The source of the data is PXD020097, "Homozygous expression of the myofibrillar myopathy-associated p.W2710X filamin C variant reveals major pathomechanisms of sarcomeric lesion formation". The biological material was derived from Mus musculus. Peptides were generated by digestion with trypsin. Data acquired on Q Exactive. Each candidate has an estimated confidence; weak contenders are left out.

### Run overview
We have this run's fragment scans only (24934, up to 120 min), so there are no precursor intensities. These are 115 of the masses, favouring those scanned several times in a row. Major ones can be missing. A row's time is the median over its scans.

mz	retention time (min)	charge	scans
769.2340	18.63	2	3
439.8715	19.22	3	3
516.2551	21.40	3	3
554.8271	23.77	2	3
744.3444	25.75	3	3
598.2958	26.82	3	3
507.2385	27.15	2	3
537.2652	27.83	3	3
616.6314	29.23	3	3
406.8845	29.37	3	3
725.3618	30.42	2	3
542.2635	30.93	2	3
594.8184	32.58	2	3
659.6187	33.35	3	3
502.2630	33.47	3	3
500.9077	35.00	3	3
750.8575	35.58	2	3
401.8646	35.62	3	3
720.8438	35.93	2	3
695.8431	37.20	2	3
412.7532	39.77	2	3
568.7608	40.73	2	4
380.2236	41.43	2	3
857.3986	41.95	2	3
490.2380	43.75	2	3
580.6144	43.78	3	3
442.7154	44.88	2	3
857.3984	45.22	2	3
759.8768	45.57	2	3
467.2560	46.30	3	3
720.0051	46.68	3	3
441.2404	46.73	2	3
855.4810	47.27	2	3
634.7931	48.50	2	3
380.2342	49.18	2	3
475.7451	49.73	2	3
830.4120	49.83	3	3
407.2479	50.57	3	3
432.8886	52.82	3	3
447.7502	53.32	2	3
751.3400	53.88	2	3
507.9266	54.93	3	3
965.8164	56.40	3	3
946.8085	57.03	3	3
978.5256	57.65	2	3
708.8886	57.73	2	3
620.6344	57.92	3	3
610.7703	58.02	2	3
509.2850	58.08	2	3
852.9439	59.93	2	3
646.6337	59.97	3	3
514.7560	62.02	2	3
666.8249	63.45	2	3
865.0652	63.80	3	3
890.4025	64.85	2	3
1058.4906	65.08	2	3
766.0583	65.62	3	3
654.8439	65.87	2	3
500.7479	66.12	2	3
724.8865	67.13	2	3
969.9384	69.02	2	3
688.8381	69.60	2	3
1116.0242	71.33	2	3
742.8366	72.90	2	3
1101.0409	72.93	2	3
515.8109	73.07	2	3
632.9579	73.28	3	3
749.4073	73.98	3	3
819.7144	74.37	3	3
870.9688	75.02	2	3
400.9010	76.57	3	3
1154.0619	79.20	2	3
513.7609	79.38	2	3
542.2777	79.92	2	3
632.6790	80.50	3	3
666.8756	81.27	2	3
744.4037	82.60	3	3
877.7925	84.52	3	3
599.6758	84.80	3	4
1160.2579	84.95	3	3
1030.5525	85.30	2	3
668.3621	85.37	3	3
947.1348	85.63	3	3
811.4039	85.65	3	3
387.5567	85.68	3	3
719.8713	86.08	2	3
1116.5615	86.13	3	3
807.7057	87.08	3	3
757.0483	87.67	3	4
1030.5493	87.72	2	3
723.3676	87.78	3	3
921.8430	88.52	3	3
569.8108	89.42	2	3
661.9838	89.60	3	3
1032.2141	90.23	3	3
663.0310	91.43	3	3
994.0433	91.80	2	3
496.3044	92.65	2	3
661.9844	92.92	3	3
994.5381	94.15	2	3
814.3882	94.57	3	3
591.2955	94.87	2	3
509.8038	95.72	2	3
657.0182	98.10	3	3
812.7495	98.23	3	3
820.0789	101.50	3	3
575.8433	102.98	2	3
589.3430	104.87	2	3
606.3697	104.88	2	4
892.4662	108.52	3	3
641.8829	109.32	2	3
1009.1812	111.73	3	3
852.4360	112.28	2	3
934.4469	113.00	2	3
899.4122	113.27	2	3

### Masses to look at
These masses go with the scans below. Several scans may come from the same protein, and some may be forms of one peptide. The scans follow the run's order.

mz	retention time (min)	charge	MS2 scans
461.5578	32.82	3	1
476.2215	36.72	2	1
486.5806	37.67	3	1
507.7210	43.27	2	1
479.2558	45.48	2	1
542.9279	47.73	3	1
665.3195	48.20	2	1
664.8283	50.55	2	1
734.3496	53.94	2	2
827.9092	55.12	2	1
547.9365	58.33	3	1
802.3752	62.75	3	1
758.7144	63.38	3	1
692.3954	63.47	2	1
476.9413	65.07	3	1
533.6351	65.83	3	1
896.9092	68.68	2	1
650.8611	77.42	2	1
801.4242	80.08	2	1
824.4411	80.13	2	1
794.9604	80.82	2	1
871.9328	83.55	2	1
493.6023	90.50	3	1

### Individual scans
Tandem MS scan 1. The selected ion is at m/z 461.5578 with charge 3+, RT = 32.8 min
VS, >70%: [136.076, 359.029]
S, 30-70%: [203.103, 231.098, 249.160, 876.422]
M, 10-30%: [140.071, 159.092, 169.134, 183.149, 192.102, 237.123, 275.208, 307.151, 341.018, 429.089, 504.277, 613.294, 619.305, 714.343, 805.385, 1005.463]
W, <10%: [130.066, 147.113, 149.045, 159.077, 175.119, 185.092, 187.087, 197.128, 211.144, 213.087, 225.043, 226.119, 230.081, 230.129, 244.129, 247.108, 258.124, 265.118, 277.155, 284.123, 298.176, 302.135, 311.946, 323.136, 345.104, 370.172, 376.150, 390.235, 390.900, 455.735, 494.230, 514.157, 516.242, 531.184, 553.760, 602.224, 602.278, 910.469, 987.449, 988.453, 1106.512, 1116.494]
Fragment ions: y1 (147.11) | y2 (275.21) | y3 (390.24) | y4 (504.28) | y5 (619.31) | y6 (805.39) | y7 (876.42) | y8 (1005.46) | y9 (1106.51) | y9^2 (553.76) | b2 (277.16) | y4-17^2 (244.13) | y5-17 (602.28) | y8-18 (987.45) | y8-18^2 (494.23) | a2 (249.16) | TE-28 internal (203.10) | TE-18 internal (213.09) | AW-28 internal (230.13) | TE internal (231.10) | YT-28 internal (237.12) | YT-18 internal (247.11) | AW internal (258.12) | YT internal (265.12) | TEA-18 internal (284.12) | TEA internal (302.14) | DND internal (345.10) | WDND internal (531.18) | imm Y (136.08) | imm W (159.09)
Hits:
- LYTEAWDNDKK: 0.99

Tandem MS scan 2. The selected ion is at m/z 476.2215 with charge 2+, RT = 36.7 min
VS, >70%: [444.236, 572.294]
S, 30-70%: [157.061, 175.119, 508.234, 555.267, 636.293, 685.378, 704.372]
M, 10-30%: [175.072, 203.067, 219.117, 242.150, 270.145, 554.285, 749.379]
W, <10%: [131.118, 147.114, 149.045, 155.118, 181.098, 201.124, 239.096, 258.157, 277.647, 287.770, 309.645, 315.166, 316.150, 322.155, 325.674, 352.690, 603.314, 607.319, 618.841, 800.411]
Fragment ions: y1 (175.12) | y2 (322.16) | y3 (508.23) | y4 (636.29) | y5 (749.38) | b2 (203.07) | b3 (316.15) | y2-64 (258.16) | y3-64 (444.24) | y4-64 (572.29) | y5-64 (685.38) | y6-64 (800.41) | a2 (175.07)
Hits:
- SDLQWM[Oxidation]R: 0.99

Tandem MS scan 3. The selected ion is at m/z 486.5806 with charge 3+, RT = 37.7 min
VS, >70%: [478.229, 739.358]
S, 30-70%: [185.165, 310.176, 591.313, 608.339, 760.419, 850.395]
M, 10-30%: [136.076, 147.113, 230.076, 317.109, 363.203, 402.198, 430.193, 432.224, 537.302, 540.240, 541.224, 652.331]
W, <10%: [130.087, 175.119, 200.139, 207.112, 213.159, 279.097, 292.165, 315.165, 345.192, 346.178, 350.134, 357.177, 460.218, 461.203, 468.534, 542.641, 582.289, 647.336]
Fragment ions: y1 (147.11) | y2 (310.18) | y4 (537.30) | y5 (652.33) | y6 (739.36) | b2 (200.14) | b3 (363.20) | b4 (478.23) | b5 (591.31) | y1-17 (130.09) | y2-18 (292.17) | y7-17 (850.40) | b3-18 (345.19) | b3-17 (346.18) | b4-18 (460.22) | b4-17 (461.20) | DN internal (230.08) | YD internal (279.10) | SDN internal (317.11) | AYD internal (350.13) | DLQ internal (357.18) | SDNL internal (430.19) | imm Y (136.08)
Hits:
- KAYDLQSDNLYK: 0.99

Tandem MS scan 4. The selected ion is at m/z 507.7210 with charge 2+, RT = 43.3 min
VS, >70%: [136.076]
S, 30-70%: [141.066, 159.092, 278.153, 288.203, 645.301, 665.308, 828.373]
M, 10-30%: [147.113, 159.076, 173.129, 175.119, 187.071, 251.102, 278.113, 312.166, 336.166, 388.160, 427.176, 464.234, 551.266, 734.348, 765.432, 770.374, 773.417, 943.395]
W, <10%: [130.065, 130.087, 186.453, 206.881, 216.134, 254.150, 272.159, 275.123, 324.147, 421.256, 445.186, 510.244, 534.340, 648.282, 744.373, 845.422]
Fragment ions: y1 (147.11) | y2 (278.15) | y3 (464.23) | y4 (551.27) | y5 (665.31) | y6 (828.37) | y7 (943.40) | b2 (187.07) | y1-17 (130.09) | y5-17 (648.28) | y5-18^2 (324.15) | a2 (159.08) | YN internal (278.11) | NSW internal (388.16) | imm Y (136.08) | imm W (159.09)
Hits:
- ADYNSWMK: 0.99

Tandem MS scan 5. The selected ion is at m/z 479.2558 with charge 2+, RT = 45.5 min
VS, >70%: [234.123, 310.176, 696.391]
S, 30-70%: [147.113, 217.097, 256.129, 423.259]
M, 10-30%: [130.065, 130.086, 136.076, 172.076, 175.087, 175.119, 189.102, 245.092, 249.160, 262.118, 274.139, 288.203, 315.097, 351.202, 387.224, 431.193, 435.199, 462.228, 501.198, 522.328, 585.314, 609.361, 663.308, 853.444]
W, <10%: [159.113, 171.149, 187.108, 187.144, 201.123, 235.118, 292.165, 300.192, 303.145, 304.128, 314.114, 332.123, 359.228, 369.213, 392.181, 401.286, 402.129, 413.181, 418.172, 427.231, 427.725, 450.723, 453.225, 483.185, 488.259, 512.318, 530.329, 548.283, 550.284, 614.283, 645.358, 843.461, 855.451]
Fragment ions: y1 (147.11) | y2 (310.18) | y3 (423.26) | y4 (522.33) | y5 (609.36) | y6 (696.39) | y7 (843.46) | b2 (262.12) | y1-17 (130.09) | y2-18 (292.17) | b2-17 (245.09) | b3-17 (332.12) | b4-18 (418.17) | a2 (234.12) | SV-28 internal (159.11) | SV internal (187.11) | SSV-18 internal (256.13) | SSV internal (274.14) | SVL internal (300.19) | SSVL internal (387.22) | imm Y (136.08)
Hits:
- NFSSVLYK: 0.99

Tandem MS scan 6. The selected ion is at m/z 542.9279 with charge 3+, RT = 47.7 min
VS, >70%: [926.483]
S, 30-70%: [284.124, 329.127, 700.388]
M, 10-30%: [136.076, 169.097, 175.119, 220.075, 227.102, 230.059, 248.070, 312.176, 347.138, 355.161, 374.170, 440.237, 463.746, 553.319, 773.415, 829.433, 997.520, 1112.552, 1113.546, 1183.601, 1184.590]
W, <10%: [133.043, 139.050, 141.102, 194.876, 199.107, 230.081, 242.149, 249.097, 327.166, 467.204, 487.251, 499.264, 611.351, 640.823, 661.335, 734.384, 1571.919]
Fragment ions: y1 (175.12) | y2 (312.18) | y3 (440.24) | y4 (553.32) | y5 (700.39) | y6 (829.43) | y7 (926.48) | y7^2 (463.75) | y8 (997.52) | y8^2 (499.26) | y9 (1112.55) | y11^2 (640.82) | b2 (248.07) | b3 (347.14) | b2-18 (230.06) | b3-18 (329.13) | a1 (133.04) | a2 (220.08) | PA-28 internal (141.10) | PA internal (169.10) | PE-28 internal (199.11) | PE internal (227.10) | IQ internal (242.15) | PAD internal (284.12) | PADA internal (355.16) | PEF internal (374.17) | PEFI internal (487.25)
Hits:
- C[Carbamidomethyl]SVPADAPEFIQHR: 0.99

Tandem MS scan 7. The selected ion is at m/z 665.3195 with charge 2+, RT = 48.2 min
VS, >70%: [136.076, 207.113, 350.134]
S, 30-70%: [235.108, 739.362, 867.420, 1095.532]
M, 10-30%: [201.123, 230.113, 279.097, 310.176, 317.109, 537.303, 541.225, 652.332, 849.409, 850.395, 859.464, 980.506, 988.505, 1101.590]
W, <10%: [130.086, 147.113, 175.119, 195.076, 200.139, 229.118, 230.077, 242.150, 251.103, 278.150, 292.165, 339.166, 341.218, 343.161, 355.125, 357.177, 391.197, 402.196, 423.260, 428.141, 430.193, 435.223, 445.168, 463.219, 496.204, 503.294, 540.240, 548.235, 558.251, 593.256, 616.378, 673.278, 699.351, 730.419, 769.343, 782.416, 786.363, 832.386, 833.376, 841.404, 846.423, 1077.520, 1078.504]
Relative to scan 3, this peptide measures about 128.10 Da lighter. The peaks in common include that scan's y1, y2, y4, y5 and y6. Moved by the same mass: scan 3's b3 to 235.11 (b2 here), b4 to 350.13 (b3 here), b5 to 463.22 (b4 here).
Fragment ions: y1 (147.11) | y2 (310.18) | y3 (423.26) | y4 (537.30) | y5 (652.33) | y6 (739.36) | y7 (867.42) | y8 (980.51) | y9 (1095.53) | b2 (235.11) | b3 (350.13) | b4 (463.22) | y1-17 (130.09) | y2-18 (292.17) | y7-18 (849.41) | y7-17 (850.40) | y9-18 (1077.52) | y9-17 (1078.50) | a2 (207.11) | a4 (435.22) | DL-28 internal (201.12) | DL internal (229.12) | DN internal (230.08) | LQ internal (242.15) | YD-28 internal (251.10) | YD internal (279.10) | SDN internal (317.11) | DNL internal (343.16) | DLQ internal (357.18) | NLY internal (391.20) | SDNL internal (430.19) | QSDN internal (445.17) | imm Y (136.08)
Hits:
- AYDLQSDNLYK: 0.99
Probably mixed in: TQLEENISQLR (2+, m/z 665.85): y1 (175.12) | b2 (230.11) | y4 (503.29) | y5 (616.38) | y6 (730.42) | y7 (859.46) | y8 (988.51) | y9 (1101.59)

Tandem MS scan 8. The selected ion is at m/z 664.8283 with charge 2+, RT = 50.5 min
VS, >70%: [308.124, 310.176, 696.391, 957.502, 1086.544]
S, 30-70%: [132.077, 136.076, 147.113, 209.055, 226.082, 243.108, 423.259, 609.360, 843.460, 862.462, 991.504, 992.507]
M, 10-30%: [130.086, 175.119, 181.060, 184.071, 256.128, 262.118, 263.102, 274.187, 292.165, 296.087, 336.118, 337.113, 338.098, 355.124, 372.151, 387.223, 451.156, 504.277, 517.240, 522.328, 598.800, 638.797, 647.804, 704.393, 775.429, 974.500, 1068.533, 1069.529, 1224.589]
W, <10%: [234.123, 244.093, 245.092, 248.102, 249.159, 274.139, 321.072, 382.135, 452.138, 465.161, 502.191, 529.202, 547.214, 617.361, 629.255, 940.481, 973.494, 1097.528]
Compared with scan 5, this peptide measures about 371.14 Da heavier. Shared peaks include scan 5's y1, y2, y3, y4, y5, y6 and y7.
Fragment ions: y1 (147.11) | y2 (310.18) | y3 (423.26) | y4 (522.33) | y5 (609.36) | y6 (696.39) | y7 (843.46) | y8 (957.50) | y9 (1086.54) | b2 (243.11) | b3 (372.15) | y1-17 (130.09) | y2-18 (292.17) | y8-17 (940.48) | y9-18 (1068.53) | y10-18^2 (598.80) | b2-17 (226.08) | b3-17 (355.12) | NF-28 internal (234.12) | EN internal (244.09) | SSV-18 internal (256.13) | NF internal (262.12) | SSV internal (274.14) | SSVL internal (387.22) | imm Y (136.08) | y9-18 M+1 (1069.53)
Hits:
- NQENFSSVLYK: 0.99

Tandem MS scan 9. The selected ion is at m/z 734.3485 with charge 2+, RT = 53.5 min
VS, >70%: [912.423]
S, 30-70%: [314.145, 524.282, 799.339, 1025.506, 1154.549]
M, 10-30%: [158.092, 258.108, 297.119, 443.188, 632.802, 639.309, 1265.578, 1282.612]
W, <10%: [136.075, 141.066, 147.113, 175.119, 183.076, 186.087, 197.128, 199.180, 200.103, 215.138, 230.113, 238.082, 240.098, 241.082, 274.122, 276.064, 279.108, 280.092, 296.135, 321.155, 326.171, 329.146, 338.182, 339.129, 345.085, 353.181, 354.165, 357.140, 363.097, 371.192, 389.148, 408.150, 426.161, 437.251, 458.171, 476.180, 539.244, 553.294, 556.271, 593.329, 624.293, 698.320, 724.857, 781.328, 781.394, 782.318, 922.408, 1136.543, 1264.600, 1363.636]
Fragment ions: y1 (175.12) | y2 (338.18) | y3 (437.25) | y4 (524.28) | y5 (639.31) | y6 (799.34) | y7 (912.42) | y8 (1025.51) | y9 (1154.55) | y10 (1282.61) | b2 (186.09) | b3 (314.15) | b4 (443.19) | b5 (556.27) | y2-17 (321.16) | y6-18 (781.33) | y6-17 (782.32) | y9-18 (1136.54) | y10-18 (1264.60) | y10-17 (1265.58) | y10-18^2 (632.80) | b3-18 (296.14) | b3-17 (297.12) | b4-17 (426.16) | b5-17 (539.24) | a2 (158.09) | AQ internal (200.10) | QE-28 internal (230.11) | QE-18 internal (240.10) | QE internal (258.11) | LC[Carbamidomethyl] internal (274.12) | C[Carbamidomethyl]D internal (276.06) | AQE internal (329.15) | C[Carbamidomethyl]DS-18 internal (345.09) | QEI-18 internal (353.18) | C[Carbamidomethyl]DS internal (363.10) | QEI internal (371.19) | LC[Carbamidomethyl]D internal (389.15) | LC[Carbamidomethyl]DS internal (476.18) | imm Y (136.08)
Hits:
- NAQEILC[Carbamidomethyl]DSVYR: 0.99

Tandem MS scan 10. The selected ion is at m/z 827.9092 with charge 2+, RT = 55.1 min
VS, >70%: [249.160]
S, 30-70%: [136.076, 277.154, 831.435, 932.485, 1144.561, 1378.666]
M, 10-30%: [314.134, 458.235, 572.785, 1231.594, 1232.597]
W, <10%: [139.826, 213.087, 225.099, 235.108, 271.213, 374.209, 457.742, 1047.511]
Fragment ions: y4 (458.24) | y7 (831.44) | y8 (932.49) | y9 (1047.51) | y10 (1144.56) | y10^2 (572.79) | y11 (1231.59) | y12 (1378.67) | b2 (277.15) | y8-18^2 (457.74) | a2 (249.16) | PD internal (213.09) | SH internal (225.10) | FS internal (235.11) | PDT internal (314.13) | PYI internal (374.21) | imm Y (136.08) | y11 M+1 (1232.60)
Hits:
- YIFSPDTPYISHSK: 0.99

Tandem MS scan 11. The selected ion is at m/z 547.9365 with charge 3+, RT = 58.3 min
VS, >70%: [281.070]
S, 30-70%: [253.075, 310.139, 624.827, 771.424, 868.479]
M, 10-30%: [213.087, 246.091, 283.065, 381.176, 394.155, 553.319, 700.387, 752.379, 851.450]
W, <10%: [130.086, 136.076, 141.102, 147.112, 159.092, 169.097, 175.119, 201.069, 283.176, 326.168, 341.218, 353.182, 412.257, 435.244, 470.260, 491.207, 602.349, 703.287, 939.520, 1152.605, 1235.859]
Fragment ions: y1 (175.12) | y4 (553.32) | y5 (700.39) | y6 (771.42) | y7 (868.48) | y8 (939.52) | y8^2 (470.26) | y11^2 (624.83) | b2 (281.07) | b3 (394.16) | b4 (491.21) | b6 (703.29) | y7-17 (851.45) | a2 (253.08) | AP-28 internal (141.10) | AP internal (169.10) | PD internal (213.09) | PPD internal (310.14) | PPDA internal (381.18)
Hits:
- C[Pyro-carbamidomethyl]HIPPDAPAFIQHR: 0.75

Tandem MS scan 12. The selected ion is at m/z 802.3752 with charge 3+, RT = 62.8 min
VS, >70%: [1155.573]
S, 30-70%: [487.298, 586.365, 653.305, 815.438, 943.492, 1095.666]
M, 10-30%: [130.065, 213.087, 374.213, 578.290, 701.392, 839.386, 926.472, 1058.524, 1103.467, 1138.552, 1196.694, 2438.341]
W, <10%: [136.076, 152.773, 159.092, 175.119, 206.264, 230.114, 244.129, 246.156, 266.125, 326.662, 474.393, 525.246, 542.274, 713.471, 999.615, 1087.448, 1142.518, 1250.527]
Fragment ions: y1 (175.12) | y2 (246.16) | y3 (374.21) | y4 (487.30) | y5 (586.37) | y6 (701.39) | y7 (815.44) | y8 (943.49) | y9 (1058.52) | y10 (1155.57) | y10^2 (578.29) | b4 (542.27) | b8 (1103.47) | b9 (1250.53) | y8-17 (926.47) | y10-17 (1138.55) | b4-17 (525.25) | b5-17 (653.31) | b5-18^2 (326.66) | b6-17 (839.39) | PD internal (213.09) | HQ internal (266.13) | imm Y (136.08) | imm W (159.09)
Hits:
- QYLHQWSC[Carbamidomethyl]FPDQNDVIQAR: 0.99

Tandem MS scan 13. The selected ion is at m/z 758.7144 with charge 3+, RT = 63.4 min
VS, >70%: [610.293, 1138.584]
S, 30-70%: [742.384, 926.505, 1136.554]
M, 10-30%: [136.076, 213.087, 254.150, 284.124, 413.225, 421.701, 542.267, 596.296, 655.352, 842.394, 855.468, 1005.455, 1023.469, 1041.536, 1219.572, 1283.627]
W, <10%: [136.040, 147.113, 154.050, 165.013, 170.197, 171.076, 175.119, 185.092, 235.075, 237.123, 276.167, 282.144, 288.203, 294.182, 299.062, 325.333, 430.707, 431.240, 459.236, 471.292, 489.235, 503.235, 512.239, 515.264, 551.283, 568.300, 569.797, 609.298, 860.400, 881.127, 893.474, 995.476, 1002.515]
Fragment ions: y1 (175.12) | y2 (276.17) | y3 (413.23) | y4 (542.27) | y5 (655.35) | y6 (742.38) | y7 (855.47) | y8 (926.51) | y9 (1041.54) | y10 (1138.58) | y10^2 (569.80) | b4 (459.24) | b5 (596.30) | b7 (860.40) | b7^2 (430.71) | b8 (1023.47) | b8^2 (512.24) | b9 (1136.55) | b7-18 (842.39) | b7-18^2 (421.70) | b8-18 (1005.46) | b8-18^2 (503.24) | a3 (294.18) | a4 (431.24) | a5 (568.30) | a8 (995.48) | PD-28 internal (185.09) | PD internal (213.09) | PDA internal (284.12) | YLPD internal (489.24) | imm Y (136.08)
Hits:
- [Gln->pyro-Glu]-QPLHHYTYLPDALSLEHTR: 0.99

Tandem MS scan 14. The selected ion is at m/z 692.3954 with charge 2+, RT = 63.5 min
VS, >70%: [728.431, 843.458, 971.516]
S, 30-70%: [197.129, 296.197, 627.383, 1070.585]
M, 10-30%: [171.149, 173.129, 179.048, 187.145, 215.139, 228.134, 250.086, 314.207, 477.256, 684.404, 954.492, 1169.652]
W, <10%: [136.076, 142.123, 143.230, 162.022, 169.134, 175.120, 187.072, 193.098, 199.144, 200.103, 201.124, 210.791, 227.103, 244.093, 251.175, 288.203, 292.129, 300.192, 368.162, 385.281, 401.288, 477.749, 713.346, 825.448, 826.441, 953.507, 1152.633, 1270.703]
Fragment ions: y1 (175.12) | y2 (288.20) | y3 (401.29) | y5 (627.38) | y6 (728.43) | y7 (843.46) | y8 (971.52) | y9 (1070.59) | y10 (1169.65) | y11 (1270.70) | b2 (215.14) | b3 (314.21) | y7-18 (825.45) | y8-18 (953.51) | y8-17 (954.49) | y8-18^2 (477.26) | y8-17^2 (477.75) | y10-17 (1152.63) | b2-18 (197.13) | b3-18 (296.20) | a2 (187.15) | VV-28 internal (171.15) | TV-28 internal (173.13) | VV internal (199.14) | TV internal (201.12) | PE internal (227.10) | VQ internal (228.13) | QD internal (244.09) | TVV internal (300.19)
Hits:
- ITVVQDTPEILR: 0.99

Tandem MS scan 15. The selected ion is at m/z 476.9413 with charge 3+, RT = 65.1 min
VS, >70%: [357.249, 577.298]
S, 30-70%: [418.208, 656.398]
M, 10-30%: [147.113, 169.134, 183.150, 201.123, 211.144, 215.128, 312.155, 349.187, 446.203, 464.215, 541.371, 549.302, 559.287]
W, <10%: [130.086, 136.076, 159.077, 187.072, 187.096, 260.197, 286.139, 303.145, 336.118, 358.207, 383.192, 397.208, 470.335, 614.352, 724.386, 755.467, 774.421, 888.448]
Fragment ions: y1 (147.11) | y2 (260.20) | y3 (357.25) | y4 (470.34) | y5 (541.37) | y6 (656.40) | y7 (755.47) | b3 (349.19) | b4 (464.22) | b5 (577.30) | b8 (888.45) | y1-17 (130.09) | b4-18 (446.20) | b5-18 (559.29) | a5 (549.30) | DA-28 internal (159.08) | LP-28 internal (183.15) | DA internal (187.07) | LP internal (211.14) | VDA internal (286.14) | PVD internal (312.16) | GYD internal (336.12) | PVDA internal (383.19) | DAIP internal (397.21) | imm Y (136.08)
Hits:
- KGYDLPVDAIPIK: 0.99

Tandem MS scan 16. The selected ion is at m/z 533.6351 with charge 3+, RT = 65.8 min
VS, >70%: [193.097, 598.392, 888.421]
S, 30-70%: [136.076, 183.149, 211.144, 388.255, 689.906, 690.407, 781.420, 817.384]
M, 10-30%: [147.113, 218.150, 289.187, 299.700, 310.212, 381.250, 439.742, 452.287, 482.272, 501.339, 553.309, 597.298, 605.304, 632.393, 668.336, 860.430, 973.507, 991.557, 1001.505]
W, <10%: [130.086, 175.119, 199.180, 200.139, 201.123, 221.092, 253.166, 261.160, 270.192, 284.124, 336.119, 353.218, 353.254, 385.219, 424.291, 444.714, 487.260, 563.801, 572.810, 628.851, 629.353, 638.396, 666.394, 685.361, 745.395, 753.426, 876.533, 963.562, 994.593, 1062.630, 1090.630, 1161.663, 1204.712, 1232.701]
Fragment ions: y1 (147.11) | y2 (218.15) | y3 (289.19) | y4 (388.26) | y5 (501.34) | y6 (598.39) | y6^2 (299.70) | y10 (994.59) | y12^2 (632.39) | y13^2 (689.91) | b2 (221.09) | b3 (336.12) | b5 (605.30) | b7 (817.38) | b8 (888.42) | b8^2 (444.71) | b9 (1001.51) | y1-17 (130.09) | y2-18 (200.14) | y2-17 (201.12) | a2 (193.10) | a8 (860.43) | a9 (973.51) | IP-28 internal (183.15) | IP internal (211.14) | LR internal (270.19) | PDA internal (284.12) | PIV internal (310.21) | PIVA internal (381.25) | DLR internal (385.22) | PIVAA internal (452.29) | DLRP internal (482.27) | imm Y (136.08) | y13^2 M+1 (690.41)
Hits:
- GYDLRPDAIPIVAAK: 0.99

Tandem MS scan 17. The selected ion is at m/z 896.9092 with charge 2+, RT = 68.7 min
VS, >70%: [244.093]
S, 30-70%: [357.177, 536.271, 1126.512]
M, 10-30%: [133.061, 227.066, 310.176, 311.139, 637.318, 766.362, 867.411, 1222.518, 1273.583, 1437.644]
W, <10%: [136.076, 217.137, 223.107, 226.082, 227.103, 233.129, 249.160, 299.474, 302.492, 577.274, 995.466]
Fragment ions: y2 (310.18) | y4 (536.27) | y5 (637.32) | y6 (766.36) | y7 (867.41) | y8 (995.47) | y9 (1126.51) | y10 (1273.58) | b2 (244.09) | b3 (357.18) | b2-18 (226.08) | b2-17 (227.07) | PE internal (227.10) | YF internal (311.14) | imm Y (136.08)
Hits:
- DQIYFMQTETPEYK: 0.99

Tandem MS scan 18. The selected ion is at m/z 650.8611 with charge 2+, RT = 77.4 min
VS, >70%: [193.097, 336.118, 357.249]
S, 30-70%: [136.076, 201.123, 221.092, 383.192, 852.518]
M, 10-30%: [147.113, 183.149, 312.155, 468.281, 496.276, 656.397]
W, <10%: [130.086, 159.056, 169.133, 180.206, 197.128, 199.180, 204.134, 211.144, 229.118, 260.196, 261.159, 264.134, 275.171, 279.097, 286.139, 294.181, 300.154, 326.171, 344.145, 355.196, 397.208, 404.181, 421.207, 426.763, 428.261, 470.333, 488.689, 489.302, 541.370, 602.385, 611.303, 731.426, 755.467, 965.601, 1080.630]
Compared with scan 15, the neutral mass is about 128.09 Da lighter. Recurring here: that scan's y1, y2, y3, y4, y5, y6 and y7. Moved by the same mass: scan 15's b3 to 221.09 (b2 here), b4 to 336.12 (b3 here).
Fragment ions: y1 (147.11) | y2 (260.20) | y3 (357.25) | y4 (470.33) | y5 (541.37) | y6 (656.40) | y7 (755.47) | y8 (852.52) | y8^2 (426.76) | y9 (965.60) | y10 (1080.63) | b2 (221.09) | b3 (336.12) | y1-17 (130.09) | a2 (193.10) | PV-28 internal (169.13) | LP-28 internal (183.15) | PV internal (197.13) | DL-28 internal (201.12) | LP internal (211.14) | DL internal (229.12) | YD internal (279.10) | VDA internal (286.14) | DAI internal (300.15) | PVD internal (312.16) | DLP internal (326.17) | PVDA internal (383.19) | DAIP internal (397.21) | PVDAI internal (496.28) | imm Y (136.08)
Hits:
- GYDLPVDAIPIK: 0.99

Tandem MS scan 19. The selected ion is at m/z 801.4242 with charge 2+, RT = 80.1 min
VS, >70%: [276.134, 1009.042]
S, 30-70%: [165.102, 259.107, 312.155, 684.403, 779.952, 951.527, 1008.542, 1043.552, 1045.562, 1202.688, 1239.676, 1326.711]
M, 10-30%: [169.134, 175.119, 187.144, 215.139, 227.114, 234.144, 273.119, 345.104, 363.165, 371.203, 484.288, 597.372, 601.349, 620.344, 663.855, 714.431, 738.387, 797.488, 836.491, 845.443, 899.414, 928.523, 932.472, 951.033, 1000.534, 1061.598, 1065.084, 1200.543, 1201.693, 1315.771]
Fragment ions: y2 (234.14) | y3 (371.20) | y4 (484.29) | y5 (597.37) | y6 (684.40) | y7 (797.49) | y8 (928.52) | y9 (1043.55) | y11 (1239.68) | y11^2 (620.34) | y12 (1326.71) | y12^2 (663.86) | b2 (276.13) | b3 (363.17) | b2-17 (259.11) | PVD internal (312.16)
Hits:
- FQSPVDMLSILHSK: 0.99

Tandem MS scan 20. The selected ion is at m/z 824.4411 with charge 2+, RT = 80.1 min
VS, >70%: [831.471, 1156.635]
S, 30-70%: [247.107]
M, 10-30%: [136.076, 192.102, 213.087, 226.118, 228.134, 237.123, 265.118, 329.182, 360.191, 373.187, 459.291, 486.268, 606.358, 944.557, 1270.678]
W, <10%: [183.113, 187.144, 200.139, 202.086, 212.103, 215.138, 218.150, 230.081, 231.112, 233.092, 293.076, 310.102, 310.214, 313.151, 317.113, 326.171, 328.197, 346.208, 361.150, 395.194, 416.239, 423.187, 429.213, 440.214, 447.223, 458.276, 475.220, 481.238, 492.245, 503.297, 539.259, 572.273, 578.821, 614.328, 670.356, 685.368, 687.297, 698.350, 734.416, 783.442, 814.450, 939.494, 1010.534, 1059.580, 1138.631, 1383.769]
Fragment ions: y2 (218.15) | y3 (346.21) | y4 (459.29) | y5 (606.36) | y6 (734.42) | y7 (831.47) | y7^2 (416.24) | y8 (944.56) | y9 (1059.58) | y10 (1156.64) | y10^2 (578.82) | y11 (1270.68) | y12 (1383.77) | b2 (265.12) | b4 (492.25) | y2-18 (200.14) | y3-18 (328.20) | y3-17 (329.18) | y7-17 (814.45) | y10-18 (1138.63) | b2-18 (247.11) | b3-18 (360.19) | b4-17 (475.22) | b5-17 (572.27) | b6-17 (687.30) | a2 (237.12) | TL-28 internal (187.14) | NP internal (212.10) | PD internal (213.09) | TL internal (215.14) | PQ internal (226.12) | LN internal (228.13) | PDL internal (326.17) | PQF internal (373.19) | LNPD internal (440.21) | LPQF internal (486.27) | PQFLQ internal (614.33) | PQFLQA internal (685.37) | PDLPQF internal (698.35) | imm Y (136.08)
Hits:
- YTLNPDLPQFLQAK: 0.99

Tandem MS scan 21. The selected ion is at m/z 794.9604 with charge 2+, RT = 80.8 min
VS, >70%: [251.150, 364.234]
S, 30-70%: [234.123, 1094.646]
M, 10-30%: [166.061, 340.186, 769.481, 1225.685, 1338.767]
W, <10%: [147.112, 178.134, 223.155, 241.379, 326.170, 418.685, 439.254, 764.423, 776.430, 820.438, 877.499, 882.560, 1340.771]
Fragment ions: y1 (147.11) | y7 (769.48) | y8 (882.56) | y10 (1094.65) | y11 (1225.69) | y12 (1338.77) | b2 (251.15) | b3 (364.23) | b7 (820.44) | a2 (223.16) | PDI internal (326.17) | IPE internal (340.19) | PEIV internal (439.25)
Hits:
- IHIMPDIPEIVLAK: 0.90

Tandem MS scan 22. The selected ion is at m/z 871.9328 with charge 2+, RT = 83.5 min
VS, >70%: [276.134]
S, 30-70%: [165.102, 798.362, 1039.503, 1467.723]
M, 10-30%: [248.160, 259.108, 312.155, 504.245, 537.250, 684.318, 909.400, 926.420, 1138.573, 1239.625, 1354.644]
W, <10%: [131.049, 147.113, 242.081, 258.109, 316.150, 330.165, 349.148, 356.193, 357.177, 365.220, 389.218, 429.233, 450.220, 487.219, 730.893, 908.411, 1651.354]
Fragment ions: y1 (147.11) | y2 (248.16) | y4 (450.22) | y5 (537.25) | y6 (684.32) | y7 (798.36) | y8 (926.42) | y9 (1039.50) | y10 (1138.57) | y11 (1239.63) | y12 (1354.64) | y13 (1467.72) | b2 (276.13) | b3 (389.22) | b4 (504.25) | y8-18 (908.41) | y8-17 (909.40) | b2-17 (259.11) | b4-17 (487.22) | LDT-18 internal (312.16) | DTV internal (316.15) | LDT internal (330.17) | NFS internal (349.15) | LQN internal (356.19) | QLD internal (357.18) | LDTV internal (429.23)
Hits:
- FQLDTVLQNFSSDTK: 0.99

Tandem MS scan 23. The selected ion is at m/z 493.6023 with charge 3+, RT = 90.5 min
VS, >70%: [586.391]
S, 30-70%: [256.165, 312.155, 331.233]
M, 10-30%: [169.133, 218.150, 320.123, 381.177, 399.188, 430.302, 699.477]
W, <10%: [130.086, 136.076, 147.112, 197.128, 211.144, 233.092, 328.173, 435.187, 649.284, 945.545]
Fragment ions: y1 (147.11) | y2 (218.15) | y3 (331.23) | y4 (430.30) | y6 (586.39) | y7 (699.48) | y9 (945.55) | b4 (435.19) | b6 (649.28) | y1-17 (130.09) | b2-18 (233.09) | b3-18 (320.12) | PV-28 internal (169.13) | PV internal (197.13) | GVV internal (256.17) | PVD internal (312.16) | SPVD internal (399.19) | imm Y (136.08)
Hits:
- YSSPVDMLGVVLAK: 0.99

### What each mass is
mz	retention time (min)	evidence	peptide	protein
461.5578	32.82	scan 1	LYTEAWDNDKK	Neb
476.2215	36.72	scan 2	SDLQWM[Oxidation]R	Neb
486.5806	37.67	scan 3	KAYDLQSDNLYK	Neb
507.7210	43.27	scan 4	ADYNSWMK	Neb
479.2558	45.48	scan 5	NFSSVLYK	Neb
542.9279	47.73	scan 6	C[Carbamidomethyl]SVPADAPEFIQHR	Neb
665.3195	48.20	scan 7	AYDLQSDNLYK	Neb
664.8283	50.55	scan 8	NQENFSSVLYK	Neb
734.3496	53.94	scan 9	NAQEILC[Carbamidomethyl]DSVYR	Neb
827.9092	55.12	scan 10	YIFSPDTPYISHSK	Neb
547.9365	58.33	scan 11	C[Pyro-carbamidomethyl]HIPPDAPAFIQHR (uncertain)	Neb, if the peptide is right
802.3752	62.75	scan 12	QYLHQWSC[Carbamidomethyl]FPDQNDVIQAR	Neb
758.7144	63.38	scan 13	[Gln->pyro-Glu]-QPLHHYTYLPDALSLEHTR	Neb
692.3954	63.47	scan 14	ITVVQDTPEILR	Neb
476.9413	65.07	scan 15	KGYDLPVDAIPIK	Neb
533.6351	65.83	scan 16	GYDLRPDAIPIVAAK	Neb
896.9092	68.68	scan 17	DQIYFMQTETPEYK	Neb
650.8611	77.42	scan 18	GYDLPVDAIPIK	Neb
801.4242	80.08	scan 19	FQSPVDMLSILHSK	Neb
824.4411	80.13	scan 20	YTLNPDLPQFLQAK	Neb
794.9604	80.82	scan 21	IHIMPDIPEIVLAK	Neb
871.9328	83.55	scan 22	FQLDTVLQNFSSDTK	Neb
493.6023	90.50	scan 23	YSSPVDMLGVVLAK	Neb

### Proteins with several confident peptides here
- Scans 1, 2, 3, 4, 5, 6, 7, 8, 9, 10, 12, 13, 14, 15, 16, 17, 18, 19, 20, 21, 22 and 23: 22 peptides of Nebulin (Neb, A0A571BF58). These scans cover residues 316-329, 402-416, 779-792, 945-952, 1267-1280, 1402-1420, 1546-1560, 1999-2012, 2520-2532, 2595-2608, 2895-2901, 3612-3623, 3689-3699, 4565-4583, 4619-4630, 4781-4794, 5159-5172, 6889-6900, 6907-6914 and 6997-7007 of its 7523 residues. Scan 11 may belong here too.